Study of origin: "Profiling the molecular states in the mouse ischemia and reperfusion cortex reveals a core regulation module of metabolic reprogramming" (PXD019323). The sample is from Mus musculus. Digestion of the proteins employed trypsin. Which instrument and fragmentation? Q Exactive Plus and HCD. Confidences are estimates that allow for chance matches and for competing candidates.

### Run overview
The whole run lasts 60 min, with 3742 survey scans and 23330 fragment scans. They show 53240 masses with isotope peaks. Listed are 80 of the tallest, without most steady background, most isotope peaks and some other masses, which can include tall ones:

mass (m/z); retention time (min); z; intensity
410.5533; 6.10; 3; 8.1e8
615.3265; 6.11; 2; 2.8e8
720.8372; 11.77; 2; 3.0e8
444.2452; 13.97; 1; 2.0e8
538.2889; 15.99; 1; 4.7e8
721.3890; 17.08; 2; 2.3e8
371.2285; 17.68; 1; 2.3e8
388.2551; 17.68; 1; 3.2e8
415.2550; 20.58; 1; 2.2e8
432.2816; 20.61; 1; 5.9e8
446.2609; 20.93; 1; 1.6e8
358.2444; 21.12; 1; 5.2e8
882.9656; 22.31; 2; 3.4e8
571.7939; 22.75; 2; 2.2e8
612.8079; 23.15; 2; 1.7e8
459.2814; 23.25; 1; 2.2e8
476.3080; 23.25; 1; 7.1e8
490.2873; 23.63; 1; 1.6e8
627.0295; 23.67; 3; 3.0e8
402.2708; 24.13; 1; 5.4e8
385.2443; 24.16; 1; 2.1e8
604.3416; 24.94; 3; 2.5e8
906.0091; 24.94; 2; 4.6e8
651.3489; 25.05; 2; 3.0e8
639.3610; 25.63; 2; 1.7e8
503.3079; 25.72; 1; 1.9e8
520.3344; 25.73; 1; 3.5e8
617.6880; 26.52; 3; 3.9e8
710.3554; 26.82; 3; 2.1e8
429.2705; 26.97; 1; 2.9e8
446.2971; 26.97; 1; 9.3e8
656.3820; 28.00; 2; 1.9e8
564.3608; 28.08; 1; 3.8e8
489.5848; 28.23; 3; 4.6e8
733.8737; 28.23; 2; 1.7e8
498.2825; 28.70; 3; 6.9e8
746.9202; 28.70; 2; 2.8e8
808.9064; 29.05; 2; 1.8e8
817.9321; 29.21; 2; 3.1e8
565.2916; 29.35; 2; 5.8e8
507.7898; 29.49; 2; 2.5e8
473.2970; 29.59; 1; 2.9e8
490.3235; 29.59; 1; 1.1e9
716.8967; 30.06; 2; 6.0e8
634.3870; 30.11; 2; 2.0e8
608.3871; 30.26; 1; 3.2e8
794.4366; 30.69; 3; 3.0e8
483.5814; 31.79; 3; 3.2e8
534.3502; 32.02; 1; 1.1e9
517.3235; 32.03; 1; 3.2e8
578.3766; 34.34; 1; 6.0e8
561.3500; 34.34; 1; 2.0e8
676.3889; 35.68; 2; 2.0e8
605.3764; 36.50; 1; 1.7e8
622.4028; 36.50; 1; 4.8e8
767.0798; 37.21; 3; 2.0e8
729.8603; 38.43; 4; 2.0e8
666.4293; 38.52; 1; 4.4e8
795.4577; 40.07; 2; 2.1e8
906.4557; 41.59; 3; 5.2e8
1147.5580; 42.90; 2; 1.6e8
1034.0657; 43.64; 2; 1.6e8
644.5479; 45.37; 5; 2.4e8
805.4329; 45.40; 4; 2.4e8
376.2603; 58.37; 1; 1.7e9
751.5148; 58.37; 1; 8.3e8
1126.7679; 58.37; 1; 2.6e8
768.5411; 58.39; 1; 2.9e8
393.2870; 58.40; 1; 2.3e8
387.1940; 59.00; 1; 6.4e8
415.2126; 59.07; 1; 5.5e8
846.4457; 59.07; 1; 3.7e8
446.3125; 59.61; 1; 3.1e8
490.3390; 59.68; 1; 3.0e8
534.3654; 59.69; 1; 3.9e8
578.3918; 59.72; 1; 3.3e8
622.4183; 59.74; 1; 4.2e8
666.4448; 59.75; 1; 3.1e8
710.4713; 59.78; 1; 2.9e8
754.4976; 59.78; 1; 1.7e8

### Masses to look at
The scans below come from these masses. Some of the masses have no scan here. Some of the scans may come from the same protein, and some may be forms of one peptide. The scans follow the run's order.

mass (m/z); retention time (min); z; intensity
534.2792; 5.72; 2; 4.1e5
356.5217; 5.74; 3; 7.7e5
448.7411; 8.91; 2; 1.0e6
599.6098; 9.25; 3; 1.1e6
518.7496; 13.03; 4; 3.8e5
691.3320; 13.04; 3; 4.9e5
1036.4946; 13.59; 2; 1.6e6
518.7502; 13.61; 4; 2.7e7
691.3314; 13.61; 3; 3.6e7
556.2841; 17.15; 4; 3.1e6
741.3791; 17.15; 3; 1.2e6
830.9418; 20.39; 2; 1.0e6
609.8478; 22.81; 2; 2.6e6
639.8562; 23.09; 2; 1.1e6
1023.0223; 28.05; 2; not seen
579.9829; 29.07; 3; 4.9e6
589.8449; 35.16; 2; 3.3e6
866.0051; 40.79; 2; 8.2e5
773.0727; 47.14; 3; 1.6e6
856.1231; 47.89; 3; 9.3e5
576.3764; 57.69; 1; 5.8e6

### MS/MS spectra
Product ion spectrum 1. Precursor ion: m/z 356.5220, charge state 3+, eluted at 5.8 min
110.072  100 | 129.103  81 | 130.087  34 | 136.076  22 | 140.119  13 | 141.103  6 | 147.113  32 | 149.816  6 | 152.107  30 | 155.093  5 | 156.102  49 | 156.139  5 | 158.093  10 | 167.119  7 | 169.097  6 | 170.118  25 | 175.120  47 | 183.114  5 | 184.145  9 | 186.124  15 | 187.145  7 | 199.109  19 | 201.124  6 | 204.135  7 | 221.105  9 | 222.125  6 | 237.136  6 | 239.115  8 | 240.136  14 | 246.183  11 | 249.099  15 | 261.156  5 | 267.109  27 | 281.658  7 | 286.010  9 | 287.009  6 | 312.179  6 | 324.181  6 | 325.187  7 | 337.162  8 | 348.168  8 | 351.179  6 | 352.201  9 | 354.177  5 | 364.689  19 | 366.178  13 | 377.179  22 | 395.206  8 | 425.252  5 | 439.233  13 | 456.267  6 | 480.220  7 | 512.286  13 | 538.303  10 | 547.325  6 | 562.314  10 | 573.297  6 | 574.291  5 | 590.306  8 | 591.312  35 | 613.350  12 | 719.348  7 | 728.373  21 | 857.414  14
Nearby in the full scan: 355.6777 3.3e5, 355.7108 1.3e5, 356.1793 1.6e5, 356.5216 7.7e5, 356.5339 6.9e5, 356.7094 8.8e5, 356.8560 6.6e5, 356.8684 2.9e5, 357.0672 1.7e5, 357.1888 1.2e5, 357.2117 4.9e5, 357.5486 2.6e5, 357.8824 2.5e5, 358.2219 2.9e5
Best candidate: IPEHK(hib)SDR (prob. 90%)
Fragment annotation: imm. H 110.072; y1-NH3 158.093; y1 175.120; y5 2+ 364.689; y3 377.179; internal HK(hib)S 439.233; y4-H2O 573.297; y4-NH3 574.291; y4 591.312; y5 728.373; y6 857.414

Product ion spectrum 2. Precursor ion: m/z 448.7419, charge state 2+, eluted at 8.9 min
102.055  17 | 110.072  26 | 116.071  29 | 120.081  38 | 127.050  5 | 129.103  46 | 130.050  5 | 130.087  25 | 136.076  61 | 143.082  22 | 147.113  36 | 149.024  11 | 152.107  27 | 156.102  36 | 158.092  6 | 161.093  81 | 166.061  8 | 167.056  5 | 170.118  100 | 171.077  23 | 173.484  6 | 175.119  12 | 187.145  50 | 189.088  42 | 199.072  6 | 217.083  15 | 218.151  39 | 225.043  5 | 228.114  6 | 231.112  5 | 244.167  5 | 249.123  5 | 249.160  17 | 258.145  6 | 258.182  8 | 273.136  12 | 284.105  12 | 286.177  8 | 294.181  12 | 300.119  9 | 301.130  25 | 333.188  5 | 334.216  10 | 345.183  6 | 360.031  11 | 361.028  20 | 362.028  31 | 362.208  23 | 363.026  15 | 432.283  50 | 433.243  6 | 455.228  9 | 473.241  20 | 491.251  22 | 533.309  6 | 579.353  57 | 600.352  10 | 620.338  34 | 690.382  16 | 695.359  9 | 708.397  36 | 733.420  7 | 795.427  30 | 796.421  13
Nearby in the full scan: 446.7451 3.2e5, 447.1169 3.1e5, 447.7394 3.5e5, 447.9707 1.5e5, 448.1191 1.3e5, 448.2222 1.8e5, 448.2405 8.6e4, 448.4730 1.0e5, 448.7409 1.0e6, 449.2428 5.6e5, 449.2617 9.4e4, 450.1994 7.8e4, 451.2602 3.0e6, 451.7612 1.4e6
Best candidate: TSEFK(hib)AK (prob. 90%)
Fragment annotation: imm. E 102.055; imm. F 120.081; y1-H2O 129.103; y1-NH3 130.087; y1 147.113; a2 161.093; b2-H2O 171.077; b2 189.088; y2 218.151; b3-H2O 300.119; y3 432.283; internal FK(hib)A 433.243; internal EFK(hib)-H2O 473.241; internal EFK(hib) 491.251; y4 579.353; y5-H2O 690.382; y5 708.397; y6 795.427

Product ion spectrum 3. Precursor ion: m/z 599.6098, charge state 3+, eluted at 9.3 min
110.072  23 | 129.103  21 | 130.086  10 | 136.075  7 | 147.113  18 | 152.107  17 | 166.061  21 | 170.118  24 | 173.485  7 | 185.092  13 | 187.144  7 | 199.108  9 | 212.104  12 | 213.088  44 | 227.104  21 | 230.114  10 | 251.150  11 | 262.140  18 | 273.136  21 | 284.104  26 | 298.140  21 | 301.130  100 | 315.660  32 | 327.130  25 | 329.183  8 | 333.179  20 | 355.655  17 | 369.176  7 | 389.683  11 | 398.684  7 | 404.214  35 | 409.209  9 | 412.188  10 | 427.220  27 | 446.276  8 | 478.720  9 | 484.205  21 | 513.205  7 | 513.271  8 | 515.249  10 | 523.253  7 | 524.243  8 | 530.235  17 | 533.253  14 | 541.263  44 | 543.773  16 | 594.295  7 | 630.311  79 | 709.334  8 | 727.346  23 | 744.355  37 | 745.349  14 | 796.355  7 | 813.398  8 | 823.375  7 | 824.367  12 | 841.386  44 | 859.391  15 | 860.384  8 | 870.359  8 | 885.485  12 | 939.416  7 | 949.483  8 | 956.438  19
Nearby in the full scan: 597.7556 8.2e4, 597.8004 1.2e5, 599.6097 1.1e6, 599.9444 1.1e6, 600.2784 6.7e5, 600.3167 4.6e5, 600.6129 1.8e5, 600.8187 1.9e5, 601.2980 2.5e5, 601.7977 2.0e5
Best candidate: YHPDK(hib)NPDNPEAADK (prob. 90%)
Fragment annotation: imm. H 110.072; y1-H2O 129.103; y1-NH3 130.086; imm. Y 136.075; y1 147.113; internal PD-CO 185.092; internal PE-CO 199.108; internal NP 212.104; internal PD 213.088; internal PE 227.104; y2 262.140; a2 273.136; internal PEA 298.140; b2 301.130; y6 2+ 315.660; internal NPD 327.130; internal K(hib)N 329.183; y3 333.179; internal PEAA 369.176; y4 404.214; b6-H2O 2+ 412.188; internal PDK(hib) 427.220; y9 2+ 478.720; internal PEAAD 484.205; b4 513.205; y5-H2O 515.249; y5 533.253; internal PDK(hib)N 541.263; y6 630.311; b5-H2O 709.334; b5 727.346; y7 744.355; b6-H2O 823.375; b6-NH3 824.367; b6 841.386; y8 859.391; y9-NH3 939.416; y9 956.438

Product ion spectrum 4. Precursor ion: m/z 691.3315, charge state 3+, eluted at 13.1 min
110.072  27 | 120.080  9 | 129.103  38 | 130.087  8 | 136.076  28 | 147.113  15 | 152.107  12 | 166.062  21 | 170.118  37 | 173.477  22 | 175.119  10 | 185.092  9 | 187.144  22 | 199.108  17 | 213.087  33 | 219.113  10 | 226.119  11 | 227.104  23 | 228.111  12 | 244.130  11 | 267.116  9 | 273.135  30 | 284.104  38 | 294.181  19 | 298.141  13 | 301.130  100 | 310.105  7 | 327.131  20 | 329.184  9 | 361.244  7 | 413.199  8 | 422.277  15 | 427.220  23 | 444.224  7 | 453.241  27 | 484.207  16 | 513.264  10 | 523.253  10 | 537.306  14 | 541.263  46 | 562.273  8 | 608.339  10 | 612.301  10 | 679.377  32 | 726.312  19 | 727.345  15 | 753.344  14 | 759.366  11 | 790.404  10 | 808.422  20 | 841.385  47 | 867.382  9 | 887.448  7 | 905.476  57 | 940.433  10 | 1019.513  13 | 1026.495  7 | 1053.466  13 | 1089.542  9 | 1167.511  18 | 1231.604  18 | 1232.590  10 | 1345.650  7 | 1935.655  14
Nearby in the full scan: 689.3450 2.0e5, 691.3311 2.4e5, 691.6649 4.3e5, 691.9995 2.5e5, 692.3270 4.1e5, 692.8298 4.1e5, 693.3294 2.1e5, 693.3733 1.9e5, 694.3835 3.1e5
Relative to scan 3, the neutral mass is about 275.17 Da heavier. The peaks in common include that scan's b2, b5, b6 and y1. Moved by the same mass: that scan's y2 to 537.306 (y4 here), y3 to 608.339 (y5 here), y4 to 679.377 (y6 here), y5 to 808.422 (y7 here), y6 to 905.476 (y8 here).
Best candidate: YHPDK(hib)NPDNPEAADKFK (prob. 90%)
Fragment annotation: imm. H 110.072; imm. F 120.080; y1-H2O 129.103; y1-NH3 130.087; imm. Y 136.076; y1 147.113; internal PD-CO 185.092; internal PE-CO 199.108; internal PD 213.087; internal PE 227.104; internal DK 244.130; a2 273.135; y2 294.181; internal PEA 298.141; b2 301.130; internal NPD 327.131; internal K(hib)N 329.184; y3 422.277; internal PDK(hib) 427.220; y8 2+ 453.241; internal PEAAD 484.207; y4 537.306; internal PDK(hib)N 541.263; y5 608.339; internal PEAADK 612.301; y6 679.377; b5 727.345; internal PDK(hib)NPD 753.344; y7-H2O 790.404; y7 808.422; b6 841.385; y8 905.476; y9 1019.513; b8 1053.466; b9 1167.511; y11 1231.604; y12 1345.650

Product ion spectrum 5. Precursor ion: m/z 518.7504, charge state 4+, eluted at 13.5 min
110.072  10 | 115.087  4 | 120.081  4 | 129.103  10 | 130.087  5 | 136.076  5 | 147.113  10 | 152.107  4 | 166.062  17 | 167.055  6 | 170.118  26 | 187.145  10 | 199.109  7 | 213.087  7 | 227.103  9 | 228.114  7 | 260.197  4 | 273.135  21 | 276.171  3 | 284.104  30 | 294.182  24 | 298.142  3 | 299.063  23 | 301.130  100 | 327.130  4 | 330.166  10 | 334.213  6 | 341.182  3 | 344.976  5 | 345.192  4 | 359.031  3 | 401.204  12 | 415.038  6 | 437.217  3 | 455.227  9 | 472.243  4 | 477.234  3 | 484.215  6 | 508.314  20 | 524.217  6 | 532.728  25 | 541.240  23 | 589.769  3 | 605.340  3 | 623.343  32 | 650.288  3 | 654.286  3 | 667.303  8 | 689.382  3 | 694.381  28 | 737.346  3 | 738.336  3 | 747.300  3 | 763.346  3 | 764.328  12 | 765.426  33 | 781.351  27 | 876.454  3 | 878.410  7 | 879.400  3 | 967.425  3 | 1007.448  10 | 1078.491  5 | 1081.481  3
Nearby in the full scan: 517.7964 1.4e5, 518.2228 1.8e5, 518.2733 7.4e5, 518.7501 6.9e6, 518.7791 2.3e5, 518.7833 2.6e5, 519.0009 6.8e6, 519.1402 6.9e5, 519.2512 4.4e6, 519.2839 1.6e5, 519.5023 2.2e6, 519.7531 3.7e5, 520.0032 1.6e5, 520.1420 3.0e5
Same neutral mass as scan 4, at another charge and at about the same time. A modification may sit on another residue here, which would move the fragments between the two sites. Shared peaks include that scan's b2, y1 and y2.
Best candidate: YHPDKNPDNPEAADK(hib)FK (prob. 90%)
Fragment annotation: imm. H 110.072; imm. F 120.081; y1-H2O 129.103; y1-NH3 130.087; imm. Y 136.076; y1 147.113; internal PE-CO 199.109; internal PD 213.087; internal PE 227.103; a2 273.135; y2-H2O 276.171; y2 294.182; internal PEA 298.142; b2 301.130; internal NPD 327.130; internal DK(hib) 330.166; internal PDK 341.182; internal ADK(hib) 401.204; internal PDKN 455.227; internal AADK(hib) 472.243; internal DK(hib)F 477.234; b8 2+ 484.215; y3 508.314; b9-NH3 2+ 532.728; b9 2+ 541.240; b10 2+ 589.769; y4-H2O 605.340; y4 623.343; b11 2+ 654.286; internal PDKNPD 667.303; y5 694.381; b6-H2O 737.346; y6 765.426; y7-H2O 876.454; b8 967.425; b9 1081.481

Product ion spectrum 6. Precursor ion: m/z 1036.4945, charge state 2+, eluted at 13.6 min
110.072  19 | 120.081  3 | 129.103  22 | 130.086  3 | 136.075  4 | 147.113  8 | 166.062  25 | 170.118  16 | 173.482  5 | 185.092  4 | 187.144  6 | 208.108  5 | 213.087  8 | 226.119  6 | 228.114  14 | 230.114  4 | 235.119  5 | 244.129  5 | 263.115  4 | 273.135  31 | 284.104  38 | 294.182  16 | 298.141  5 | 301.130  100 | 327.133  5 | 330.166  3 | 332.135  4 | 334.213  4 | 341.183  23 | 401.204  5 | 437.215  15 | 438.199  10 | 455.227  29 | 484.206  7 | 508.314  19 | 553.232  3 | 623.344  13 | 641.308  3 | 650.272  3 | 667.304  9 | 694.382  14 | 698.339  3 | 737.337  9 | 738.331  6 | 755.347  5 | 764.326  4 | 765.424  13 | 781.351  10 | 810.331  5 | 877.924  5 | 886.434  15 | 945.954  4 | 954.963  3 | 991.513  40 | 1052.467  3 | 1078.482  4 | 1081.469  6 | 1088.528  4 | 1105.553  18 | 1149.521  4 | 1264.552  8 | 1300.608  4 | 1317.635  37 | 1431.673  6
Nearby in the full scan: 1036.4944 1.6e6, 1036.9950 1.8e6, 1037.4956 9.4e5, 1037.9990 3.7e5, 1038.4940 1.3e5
Same neutral mass as scan 4, in a different charge state. A modification may sit on another residue here, which would move the fragments between the two sites. Shared peaks include that scan's b2, y1 and y2.
Best candidate: YHPDKNPDNPEAADK(hib)FK (prob. 90%)
Fragment annotation: imm. H 110.072; imm. F 120.081; y1-H2O 129.103; y1-NH3 130.086; imm. Y 136.075; y1 147.113; internal PD-CO 185.092; internal PD 213.087; internal HP 235.119; internal DK 244.129; a2 273.135; y2 294.182; internal PEA 298.141; b2 301.130; internal NPD 327.133; internal DK(hib) 330.166; internal PDK 341.183; internal ADK(hib) 401.204; internal PDKN 455.227; internal PEAAD 484.206; y3 508.314; y4 623.344; b5 641.308; internal PDKNPD 667.304; y5 694.382; internal PEAADK(hib) 698.339; b6-H2O 737.337; b6-NH3 738.331; b6 755.347; y6 765.424; y15-NH3 2+ 877.924; y15 2+ 886.434; y16-H2O 2+ 945.954; y16 2+ 954.963; y8 991.513; b9 1081.469; y9-NH3 1088.528; y9 1105.553; y11-NH3 1300.608; y11 1317.635; y12 1431.673

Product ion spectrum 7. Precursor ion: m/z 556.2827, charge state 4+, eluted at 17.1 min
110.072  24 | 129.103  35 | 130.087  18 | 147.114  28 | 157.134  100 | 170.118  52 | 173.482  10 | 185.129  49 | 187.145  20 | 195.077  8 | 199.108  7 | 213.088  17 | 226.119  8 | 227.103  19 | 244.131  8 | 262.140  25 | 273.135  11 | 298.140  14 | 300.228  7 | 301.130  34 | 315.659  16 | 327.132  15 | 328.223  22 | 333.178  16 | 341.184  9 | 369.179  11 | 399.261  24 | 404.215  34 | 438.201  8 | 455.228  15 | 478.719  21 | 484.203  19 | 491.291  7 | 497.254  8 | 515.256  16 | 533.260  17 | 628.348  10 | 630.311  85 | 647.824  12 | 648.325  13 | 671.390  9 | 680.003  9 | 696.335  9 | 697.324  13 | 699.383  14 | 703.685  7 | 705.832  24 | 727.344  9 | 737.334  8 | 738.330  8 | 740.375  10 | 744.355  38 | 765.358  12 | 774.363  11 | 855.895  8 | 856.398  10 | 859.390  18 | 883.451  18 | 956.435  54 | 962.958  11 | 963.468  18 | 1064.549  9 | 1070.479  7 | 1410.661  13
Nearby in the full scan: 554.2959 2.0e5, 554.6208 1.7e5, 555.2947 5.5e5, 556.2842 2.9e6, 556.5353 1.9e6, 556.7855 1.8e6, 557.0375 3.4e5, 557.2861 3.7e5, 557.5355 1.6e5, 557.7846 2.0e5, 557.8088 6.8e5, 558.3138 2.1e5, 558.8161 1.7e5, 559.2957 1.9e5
Relative to scan 3, this peptide measures about 425.29 Da heavier. Recurring here: that scan's y4, y5, y6, y6 2+, y7, y8, y9 and y9 2+.
Best candidate: LALK(hib)YHPDKNPDNPEAADK (prob. 90%)
Fragment annotation: imm. H 110.072; y1-H2O 129.103; y1-NH3 130.087; y1 147.114; a2 157.134; b2 185.129; internal PE-CO 199.108; internal PD 213.088; internal PE 227.103; y2-H2O 244.131; y2 262.140; internal YH-CO 273.135; internal PEA 298.140; internal LK(hib)-CO 300.228; internal YH 301.130; y6 2+ 315.659; internal NPD 327.132; internal LK(hib) 328.223; y3 333.178; internal PDK 341.184; internal PEAA 369.179; internal ALK(hib) 399.261; y4 404.215; internal PDKN 455.228; y9 2+ 478.719; internal PEAAD 484.203; internal LK(hib)Y 491.291; y5 533.260; internal LK(hib)YH 628.348; y6 630.311; y17 3+ 680.003; y13-NH3 2+ 697.324; y18 3+ 703.685; y13 2+ 705.832; y7 744.355; y14-H2O 2+ 765.358; y14 2+ 774.363; y15 2+ 855.895; y15 2+ M+1 856.398; y8 859.390; y9 956.435; y16 2+ 962.958; y10 1070.479; y13 1410.661

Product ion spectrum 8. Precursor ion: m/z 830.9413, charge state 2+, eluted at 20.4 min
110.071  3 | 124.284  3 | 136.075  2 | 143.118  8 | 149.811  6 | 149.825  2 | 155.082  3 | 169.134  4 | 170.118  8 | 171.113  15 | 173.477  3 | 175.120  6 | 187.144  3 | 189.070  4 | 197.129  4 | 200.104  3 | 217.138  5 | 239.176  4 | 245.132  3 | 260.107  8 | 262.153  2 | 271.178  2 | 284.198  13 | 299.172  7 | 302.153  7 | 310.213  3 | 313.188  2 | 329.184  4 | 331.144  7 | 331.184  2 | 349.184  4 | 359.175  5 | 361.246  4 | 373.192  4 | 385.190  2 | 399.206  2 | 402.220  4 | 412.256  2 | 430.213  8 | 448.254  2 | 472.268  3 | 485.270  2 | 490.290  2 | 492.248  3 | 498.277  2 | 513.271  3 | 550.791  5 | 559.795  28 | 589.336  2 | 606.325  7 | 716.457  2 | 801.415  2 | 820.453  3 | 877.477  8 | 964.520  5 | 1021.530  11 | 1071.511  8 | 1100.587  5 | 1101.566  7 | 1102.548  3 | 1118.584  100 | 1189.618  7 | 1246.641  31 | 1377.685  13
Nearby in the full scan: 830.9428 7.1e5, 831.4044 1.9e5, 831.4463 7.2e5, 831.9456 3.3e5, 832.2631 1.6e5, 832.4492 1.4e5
Best candidate: AVIMGAPGSGK(hib)GTVSSR (prob. 90%)
Fragment annotation: a2 143.118; internal PG 155.082; b2 171.113; y1 175.120; internal MG 189.070; internal IM-CO 217.138; internal IM 245.132; internal MGA 260.107; y2 262.153; b3 284.198; internal IMG 302.153; internal GK(hib)G 329.184; y3 349.184; internal IMGA 373.192; y4 448.254; internal PGSGK(hib) 513.271; y11-H2O 2+ 550.791; y11 2+ 559.795; y6 606.325; y7 820.453; y8 877.477; y10 1021.530; y11-NH3 1101.566; y11 1118.584; y12 1189.618; y13 1246.641; y14 1377.685

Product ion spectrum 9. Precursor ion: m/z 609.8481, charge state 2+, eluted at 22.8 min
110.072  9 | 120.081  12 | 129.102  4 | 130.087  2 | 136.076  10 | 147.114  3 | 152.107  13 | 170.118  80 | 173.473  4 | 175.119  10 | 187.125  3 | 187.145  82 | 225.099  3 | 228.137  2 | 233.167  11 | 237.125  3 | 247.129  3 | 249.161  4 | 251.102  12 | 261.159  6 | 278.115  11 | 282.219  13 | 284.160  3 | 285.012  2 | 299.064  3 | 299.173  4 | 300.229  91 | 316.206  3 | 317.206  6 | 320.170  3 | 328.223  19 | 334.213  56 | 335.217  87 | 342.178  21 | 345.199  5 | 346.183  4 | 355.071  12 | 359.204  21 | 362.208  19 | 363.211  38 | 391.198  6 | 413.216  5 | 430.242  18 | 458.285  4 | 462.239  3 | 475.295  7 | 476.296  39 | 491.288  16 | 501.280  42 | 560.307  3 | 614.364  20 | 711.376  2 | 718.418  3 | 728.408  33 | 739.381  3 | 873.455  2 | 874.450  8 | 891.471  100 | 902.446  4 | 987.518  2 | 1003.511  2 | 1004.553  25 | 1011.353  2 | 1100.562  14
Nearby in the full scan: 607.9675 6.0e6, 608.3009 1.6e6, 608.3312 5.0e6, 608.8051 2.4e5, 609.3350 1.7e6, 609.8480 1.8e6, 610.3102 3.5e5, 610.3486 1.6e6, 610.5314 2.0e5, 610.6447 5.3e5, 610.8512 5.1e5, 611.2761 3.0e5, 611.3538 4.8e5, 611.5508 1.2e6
Best candidate: K(hib)LYNIAAPSR (prob. 90%)
Fragment annotation: imm. Y 136.076; y1 175.119; a1 187.145; internal NI 228.137; internal YN 278.115; y6-NH3 2+ 299.173; a2 300.229; b2 328.223; y3-NH3 342.178; y3 359.204; internal LYN 391.198; y4-NH3 413.216; y4 430.242; internal YNIA 462.239; b3 491.288; y5 501.280; y6 614.364; y7-NH3 711.376; b5 718.418; y7 728.408; y8-H2O 873.455; y8-NH3 874.450; y8 891.471; y9 1004.553

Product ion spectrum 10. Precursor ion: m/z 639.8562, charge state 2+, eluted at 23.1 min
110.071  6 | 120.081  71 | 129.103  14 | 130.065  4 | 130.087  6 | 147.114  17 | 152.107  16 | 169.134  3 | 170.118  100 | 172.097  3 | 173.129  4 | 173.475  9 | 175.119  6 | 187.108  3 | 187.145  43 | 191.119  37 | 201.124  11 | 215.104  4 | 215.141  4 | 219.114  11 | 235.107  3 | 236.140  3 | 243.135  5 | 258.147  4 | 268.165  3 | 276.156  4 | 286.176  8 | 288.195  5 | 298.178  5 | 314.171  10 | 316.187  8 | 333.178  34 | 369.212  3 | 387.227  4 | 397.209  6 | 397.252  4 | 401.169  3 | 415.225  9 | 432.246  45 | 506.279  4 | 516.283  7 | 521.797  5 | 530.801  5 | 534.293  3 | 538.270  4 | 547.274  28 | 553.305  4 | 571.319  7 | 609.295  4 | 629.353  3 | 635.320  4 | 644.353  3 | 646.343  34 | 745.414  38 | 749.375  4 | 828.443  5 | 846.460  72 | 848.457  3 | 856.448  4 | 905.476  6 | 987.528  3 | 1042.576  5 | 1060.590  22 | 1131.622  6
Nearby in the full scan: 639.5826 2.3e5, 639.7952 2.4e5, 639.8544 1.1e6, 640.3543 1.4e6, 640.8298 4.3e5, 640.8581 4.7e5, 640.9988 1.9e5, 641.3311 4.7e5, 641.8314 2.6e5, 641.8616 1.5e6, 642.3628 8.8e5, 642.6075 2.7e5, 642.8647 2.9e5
Best candidate: FAK(hib)TVVDVGEK (prob. 90%)
Fragment annotation: imm. F 120.081; y1-H2O 129.103; y1-NH3 130.087; y1 147.114; internal TV-CO 173.129; internal VD-CO 187.108; a2 191.119; internal TV 201.124; internal VD 215.104; b2 219.114; y2-H2O 258.147; y2 276.156; internal AK(hib) 286.176; internal K(hib)T-CO 288.195; internal K(hib)T-H2O 298.178; internal VVD 314.171; internal K(hib)T 316.187; y3 333.178; internal AK(hib)T-H2O 369.212; internal AK(hib)T 387.227; internal DVGE 401.169; y4-NH3 415.225; y4 432.246; b4-H2O 516.283; y9-H2O 2+ 521.797; y9 2+ 530.801; b4 534.293; y5 547.274; y6 646.343; y7 745.414; y8-H2O 828.443; y8 846.460; y9-H2O 1042.576; y9 1060.590; y10 1131.622

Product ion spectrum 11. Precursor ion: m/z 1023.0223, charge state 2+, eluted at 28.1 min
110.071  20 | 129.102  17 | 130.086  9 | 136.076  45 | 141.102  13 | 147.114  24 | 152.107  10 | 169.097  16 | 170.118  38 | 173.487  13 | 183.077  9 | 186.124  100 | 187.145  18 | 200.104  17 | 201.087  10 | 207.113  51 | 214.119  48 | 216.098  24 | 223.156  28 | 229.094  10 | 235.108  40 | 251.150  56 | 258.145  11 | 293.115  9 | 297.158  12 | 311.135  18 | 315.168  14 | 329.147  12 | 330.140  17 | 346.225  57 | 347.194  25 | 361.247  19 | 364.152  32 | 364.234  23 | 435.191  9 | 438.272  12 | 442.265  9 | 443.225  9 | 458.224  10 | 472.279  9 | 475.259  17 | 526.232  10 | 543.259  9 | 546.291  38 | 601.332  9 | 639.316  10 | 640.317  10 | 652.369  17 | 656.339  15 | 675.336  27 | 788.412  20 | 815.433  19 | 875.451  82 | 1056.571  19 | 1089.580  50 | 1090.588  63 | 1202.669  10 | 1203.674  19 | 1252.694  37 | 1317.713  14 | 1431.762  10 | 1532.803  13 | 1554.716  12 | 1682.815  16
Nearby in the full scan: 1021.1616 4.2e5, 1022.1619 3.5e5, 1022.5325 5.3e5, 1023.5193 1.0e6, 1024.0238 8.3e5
Best candidate: AYEAQTEPVLQYYQK(hib)K (prob. 90%)
Fragment annotation: y1-H2O 129.102; y1-NH3 130.086; imm. Y 136.076; y1 147.114; a2 207.113; b2 235.108; internal EAQ-H2O 311.135; internal EAQ 329.147; y2 361.247; b3 364.152; b4 435.191; internal PVLQ 438.272; y3-NH3 472.279; y4 652.369; y5 815.433; y7 1056.571; y9 1252.694

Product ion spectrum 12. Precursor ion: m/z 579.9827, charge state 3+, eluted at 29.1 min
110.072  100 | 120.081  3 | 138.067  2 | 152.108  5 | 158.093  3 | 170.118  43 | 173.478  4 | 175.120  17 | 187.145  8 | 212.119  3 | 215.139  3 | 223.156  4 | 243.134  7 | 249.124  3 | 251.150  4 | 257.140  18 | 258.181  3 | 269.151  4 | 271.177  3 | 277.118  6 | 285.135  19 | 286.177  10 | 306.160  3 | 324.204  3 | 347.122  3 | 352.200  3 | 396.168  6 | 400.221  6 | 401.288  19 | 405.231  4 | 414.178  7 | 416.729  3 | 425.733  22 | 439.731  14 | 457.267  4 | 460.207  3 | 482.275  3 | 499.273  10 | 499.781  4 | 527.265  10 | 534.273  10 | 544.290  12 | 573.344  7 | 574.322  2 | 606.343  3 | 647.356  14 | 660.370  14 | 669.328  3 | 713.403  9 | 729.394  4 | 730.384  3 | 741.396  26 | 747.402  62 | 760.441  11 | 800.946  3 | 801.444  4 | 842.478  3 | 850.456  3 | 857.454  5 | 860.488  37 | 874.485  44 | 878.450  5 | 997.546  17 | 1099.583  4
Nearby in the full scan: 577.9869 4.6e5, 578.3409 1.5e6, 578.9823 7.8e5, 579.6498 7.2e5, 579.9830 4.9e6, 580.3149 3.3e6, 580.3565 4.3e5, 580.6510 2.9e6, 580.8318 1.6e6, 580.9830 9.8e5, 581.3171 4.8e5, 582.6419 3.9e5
Best candidate: HFELK(hib)HLSSGDLLR (prob. 90%)
Fragment annotation: imm. H 110.072; imm. F 120.081; y1-NH3 158.093; y1 175.120; internal EL-CO 215.139; internal HL-CO 223.156; internal EL 243.134; internal FE-CO 249.124; internal HL 251.150; a2 257.140; y2-NH3 271.177; internal FE 277.118; b2 285.135; internal K(hib)H-CO 324.204; internal SSGD 347.122; internal K(hib)H 352.200; b3-H2O 396.168; y3 401.288; b3 414.178; b6 2+ 439.731; internal ELK(hib) 457.267; y9 2+ 499.273; b4 527.265; y10 2+ 606.343; y6 660.370; b11 2+ 669.328; a5 713.403; y7-H2O 729.394; b5 741.396; y7 747.402; y13 2+ 800.946; y13 2+ M+1 801.444; y8-H2O 842.478; a6 850.456; y8 860.488; b6 878.450; y9 997.546

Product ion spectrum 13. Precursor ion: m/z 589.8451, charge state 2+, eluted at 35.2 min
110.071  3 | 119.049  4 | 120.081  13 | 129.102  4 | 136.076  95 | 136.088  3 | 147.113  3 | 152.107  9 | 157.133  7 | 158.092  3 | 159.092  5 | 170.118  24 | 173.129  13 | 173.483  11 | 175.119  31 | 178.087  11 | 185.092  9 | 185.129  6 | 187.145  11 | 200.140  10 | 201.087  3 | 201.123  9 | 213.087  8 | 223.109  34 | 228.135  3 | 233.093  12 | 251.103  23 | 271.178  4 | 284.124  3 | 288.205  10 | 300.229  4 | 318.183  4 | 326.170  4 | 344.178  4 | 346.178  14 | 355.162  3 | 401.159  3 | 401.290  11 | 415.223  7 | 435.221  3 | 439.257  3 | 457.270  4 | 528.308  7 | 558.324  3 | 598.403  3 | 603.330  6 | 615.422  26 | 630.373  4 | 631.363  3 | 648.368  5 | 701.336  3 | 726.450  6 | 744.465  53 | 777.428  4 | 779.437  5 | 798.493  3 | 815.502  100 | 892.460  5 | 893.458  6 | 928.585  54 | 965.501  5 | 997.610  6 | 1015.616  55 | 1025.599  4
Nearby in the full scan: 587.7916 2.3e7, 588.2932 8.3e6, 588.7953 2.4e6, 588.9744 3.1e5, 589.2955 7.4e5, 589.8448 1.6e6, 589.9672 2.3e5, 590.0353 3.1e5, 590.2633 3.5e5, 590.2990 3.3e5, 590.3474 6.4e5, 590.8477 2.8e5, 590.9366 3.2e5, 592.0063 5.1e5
Best candidate: YSLAEK(hib)ILR (prob. 90%)
Fragment annotation: imm. Y 136.076; internal LA-CO 157.133; y1-NH3 158.092; internal SL-CO 173.129; y1 175.119; internal LA 185.129; internal AE 201.087; internal SL 201.123; a2 223.109; b2-H2O 233.093; b2 251.103; y2-NH3 271.178; y2 288.205; b3-H2O 346.178; y3 401.290; internal AEK(hib) 415.223; b4 435.221; internal EK(hib)I-H2O 439.257; internal EK(hib)I 457.270; internal LAEK(hib) 528.308; y4 615.422; y5-H2O 726.450; y5 744.465; y6 815.502; y7 928.585; y8-H2O 997.610; y8 1015.616

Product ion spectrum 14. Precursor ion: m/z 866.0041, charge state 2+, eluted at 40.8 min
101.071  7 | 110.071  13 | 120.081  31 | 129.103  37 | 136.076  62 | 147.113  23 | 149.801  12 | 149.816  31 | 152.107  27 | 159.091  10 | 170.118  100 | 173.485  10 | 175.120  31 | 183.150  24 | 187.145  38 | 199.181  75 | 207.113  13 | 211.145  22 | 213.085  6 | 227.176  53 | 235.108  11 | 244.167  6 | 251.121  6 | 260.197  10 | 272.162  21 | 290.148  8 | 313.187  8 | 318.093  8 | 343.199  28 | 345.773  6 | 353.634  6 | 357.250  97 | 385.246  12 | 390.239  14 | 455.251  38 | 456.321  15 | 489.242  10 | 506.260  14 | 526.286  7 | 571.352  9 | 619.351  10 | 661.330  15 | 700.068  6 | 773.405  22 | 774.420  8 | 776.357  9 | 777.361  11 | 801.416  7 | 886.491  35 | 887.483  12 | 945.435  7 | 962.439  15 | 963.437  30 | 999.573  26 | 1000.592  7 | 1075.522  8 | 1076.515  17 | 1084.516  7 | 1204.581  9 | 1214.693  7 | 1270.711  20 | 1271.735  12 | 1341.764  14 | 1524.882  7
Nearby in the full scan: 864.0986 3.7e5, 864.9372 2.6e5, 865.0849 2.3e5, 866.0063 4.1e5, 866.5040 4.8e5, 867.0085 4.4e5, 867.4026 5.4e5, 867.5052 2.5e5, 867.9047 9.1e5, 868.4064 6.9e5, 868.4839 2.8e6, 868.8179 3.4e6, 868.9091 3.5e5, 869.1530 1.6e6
Best candidate: LIYAGK(hib)ILSDDVPIK (prob. 90%)
Fragment annotation: y1-H2O 129.103; imm. Y 136.076; y1 147.113; a2 199.181; b2 227.176; y2 260.197; internal SDD 318.093; internal AGK(hib) 343.199; y3 357.250; internal GK(hib)I 385.246; b3 390.239; y4 456.321; internal YAGK(hib) 506.260; y5 571.352; y7 773.405; y8 886.491; y9 999.573; y12 1341.764

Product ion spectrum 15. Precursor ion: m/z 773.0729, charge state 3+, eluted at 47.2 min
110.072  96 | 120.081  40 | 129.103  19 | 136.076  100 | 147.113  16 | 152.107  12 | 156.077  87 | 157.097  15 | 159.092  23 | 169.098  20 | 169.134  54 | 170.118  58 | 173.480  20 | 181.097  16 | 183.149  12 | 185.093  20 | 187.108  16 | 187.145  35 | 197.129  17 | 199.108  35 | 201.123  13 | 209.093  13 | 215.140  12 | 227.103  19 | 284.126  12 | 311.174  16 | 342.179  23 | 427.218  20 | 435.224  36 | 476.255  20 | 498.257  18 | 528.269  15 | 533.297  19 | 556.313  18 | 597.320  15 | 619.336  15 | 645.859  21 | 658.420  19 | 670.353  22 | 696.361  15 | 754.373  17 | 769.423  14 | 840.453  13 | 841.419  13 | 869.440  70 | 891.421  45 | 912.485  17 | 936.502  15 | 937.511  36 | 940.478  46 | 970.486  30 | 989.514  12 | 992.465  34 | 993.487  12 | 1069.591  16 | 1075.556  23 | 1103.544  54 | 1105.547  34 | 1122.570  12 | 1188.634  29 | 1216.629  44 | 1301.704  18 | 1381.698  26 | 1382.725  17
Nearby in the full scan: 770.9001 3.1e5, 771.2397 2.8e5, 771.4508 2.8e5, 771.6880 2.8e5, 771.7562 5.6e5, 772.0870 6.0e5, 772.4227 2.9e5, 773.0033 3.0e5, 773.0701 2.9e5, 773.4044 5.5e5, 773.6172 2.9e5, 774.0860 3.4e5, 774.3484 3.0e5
Best candidate: unidentified

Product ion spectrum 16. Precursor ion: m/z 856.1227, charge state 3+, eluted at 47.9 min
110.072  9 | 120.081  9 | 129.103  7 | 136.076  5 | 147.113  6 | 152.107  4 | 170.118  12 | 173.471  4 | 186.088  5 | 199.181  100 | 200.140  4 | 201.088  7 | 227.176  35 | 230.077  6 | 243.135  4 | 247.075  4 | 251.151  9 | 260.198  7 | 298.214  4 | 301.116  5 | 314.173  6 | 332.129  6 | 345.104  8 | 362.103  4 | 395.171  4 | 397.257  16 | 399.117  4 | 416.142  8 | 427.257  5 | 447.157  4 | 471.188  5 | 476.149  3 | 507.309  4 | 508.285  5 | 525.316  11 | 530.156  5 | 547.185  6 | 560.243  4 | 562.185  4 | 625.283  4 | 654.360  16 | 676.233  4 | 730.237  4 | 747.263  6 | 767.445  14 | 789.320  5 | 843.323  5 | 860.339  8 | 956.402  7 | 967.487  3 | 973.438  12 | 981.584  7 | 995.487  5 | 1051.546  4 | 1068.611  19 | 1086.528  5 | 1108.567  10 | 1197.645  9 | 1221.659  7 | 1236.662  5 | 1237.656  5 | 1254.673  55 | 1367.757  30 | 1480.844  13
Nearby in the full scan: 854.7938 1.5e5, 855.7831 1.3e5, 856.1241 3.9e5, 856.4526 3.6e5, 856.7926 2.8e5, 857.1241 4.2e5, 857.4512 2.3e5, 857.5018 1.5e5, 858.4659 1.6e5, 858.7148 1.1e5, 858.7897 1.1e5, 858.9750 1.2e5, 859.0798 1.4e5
Best candidate: LIANDDMAELLLGESK(hib)LEQHLK (prob. 90%)
Fragment annotation: imm. H 110.072; y1-H2O 129.103; y1 147.113; internal AN 186.088; a2 199.181; internal AE 201.088; b2 227.176; internal ND 230.077; internal EL 243.135; internal DM 247.075; internal HL 251.151; y2 260.198; b3 298.214; internal AND 301.116; internal AEL 314.173; internal MAE 332.129; internal NDD 345.104; internal DDM 362.103; internal EQH 395.171; y3 397.257; internal ANDD 416.142; internal AELL 427.257; internal DMAE 447.157; internal NDDM 476.149; y4-H2O 507.309; y4-NH3 508.285; y4 525.316; b6-NH3 625.283; y5 654.360; y6 767.445; b9-NH3 956.402; b9 973.438; y7 981.584; y8 1068.611; b10 1086.528; y9 1197.645; y10-H2O 1236.662; y10-NH3 1237.656; y10 1254.673; y11 1367.757; y12 1480.844

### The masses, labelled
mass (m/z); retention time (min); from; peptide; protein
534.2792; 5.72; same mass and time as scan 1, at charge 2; IPEHK(hib)SDR; Ttc7b
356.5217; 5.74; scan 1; IPEHK(hib)SDR; Ttc7b
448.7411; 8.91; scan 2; TSEFK(hib)AK; Ttc7b
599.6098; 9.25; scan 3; YHPDK(hib)NPDNPEAADK; Dnajc5
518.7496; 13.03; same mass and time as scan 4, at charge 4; YHPDK(hib)NPDNPEAADKFK; Dnajc5
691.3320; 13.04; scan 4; YHPDK(hib)NPDNPEAADKFK; Dnajc5
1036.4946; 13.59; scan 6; YHPDKNPDNPEAADK(hib)FK; Dnajc5
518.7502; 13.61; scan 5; YHPDKNPDNPEAADK(hib)FK; Dnajc5
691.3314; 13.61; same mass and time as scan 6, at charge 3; YHPDKNPDNPEAADK(hib)FK; Dnajc5
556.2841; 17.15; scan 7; LALK(hib)YHPDKNPDNPEAADK; Dnajc5
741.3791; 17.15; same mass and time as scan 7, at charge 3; LALK(hib)YHPDKNPDNPEAADK; Dnajc5
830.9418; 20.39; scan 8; AVIMGAPGSGK(hib)GTVSSR; Ak3
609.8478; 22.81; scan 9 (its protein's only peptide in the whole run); K(hib)LYNIAAPSR; Abhd12 (rests on one peptide)
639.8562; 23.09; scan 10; FAK(hib)TVVDVGEK; Ttc7b
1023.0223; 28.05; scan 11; AYEAQTEPVLQYYQK(hib)K; Ak3
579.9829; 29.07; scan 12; HFELK(hib)HLSSGDLLR; Ak3
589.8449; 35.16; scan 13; YSLAEK(hib)ILR; Ttc7b
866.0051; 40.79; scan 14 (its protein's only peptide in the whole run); LIYAGK(hib)ILSDDVPIK; Rad23a (rests on one peptide)
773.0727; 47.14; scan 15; unlabelled; -
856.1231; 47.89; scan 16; LIANDDMAELLLGESK(hib)LEQHLK; Ttc7b
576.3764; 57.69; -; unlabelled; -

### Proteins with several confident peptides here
- Scans 1, 2, 10, 13 and 16: 5 peptides of Tetratricopeptide repeat protein 7B (Ttc7b, E9Q6P5). These scans cover residues 37-58, 348-355, 454-471 and 780-788 of its 843 residues.
- Scans 3, 4, 5, 6 and 7: 3 peptides of DnaJ homolog subfamily C member 5 (Dnajc5, P60904). These scans cover residues 38-58 of its 198 residues.
- Scans 8, 11 and 12: 3 peptides of GTP:AMP phosphotransferase AK3, mitochondrial (Ak3, Q9WTP7). These scans cover residues 10-26, 30-43 and 175-190 of its 227 residues.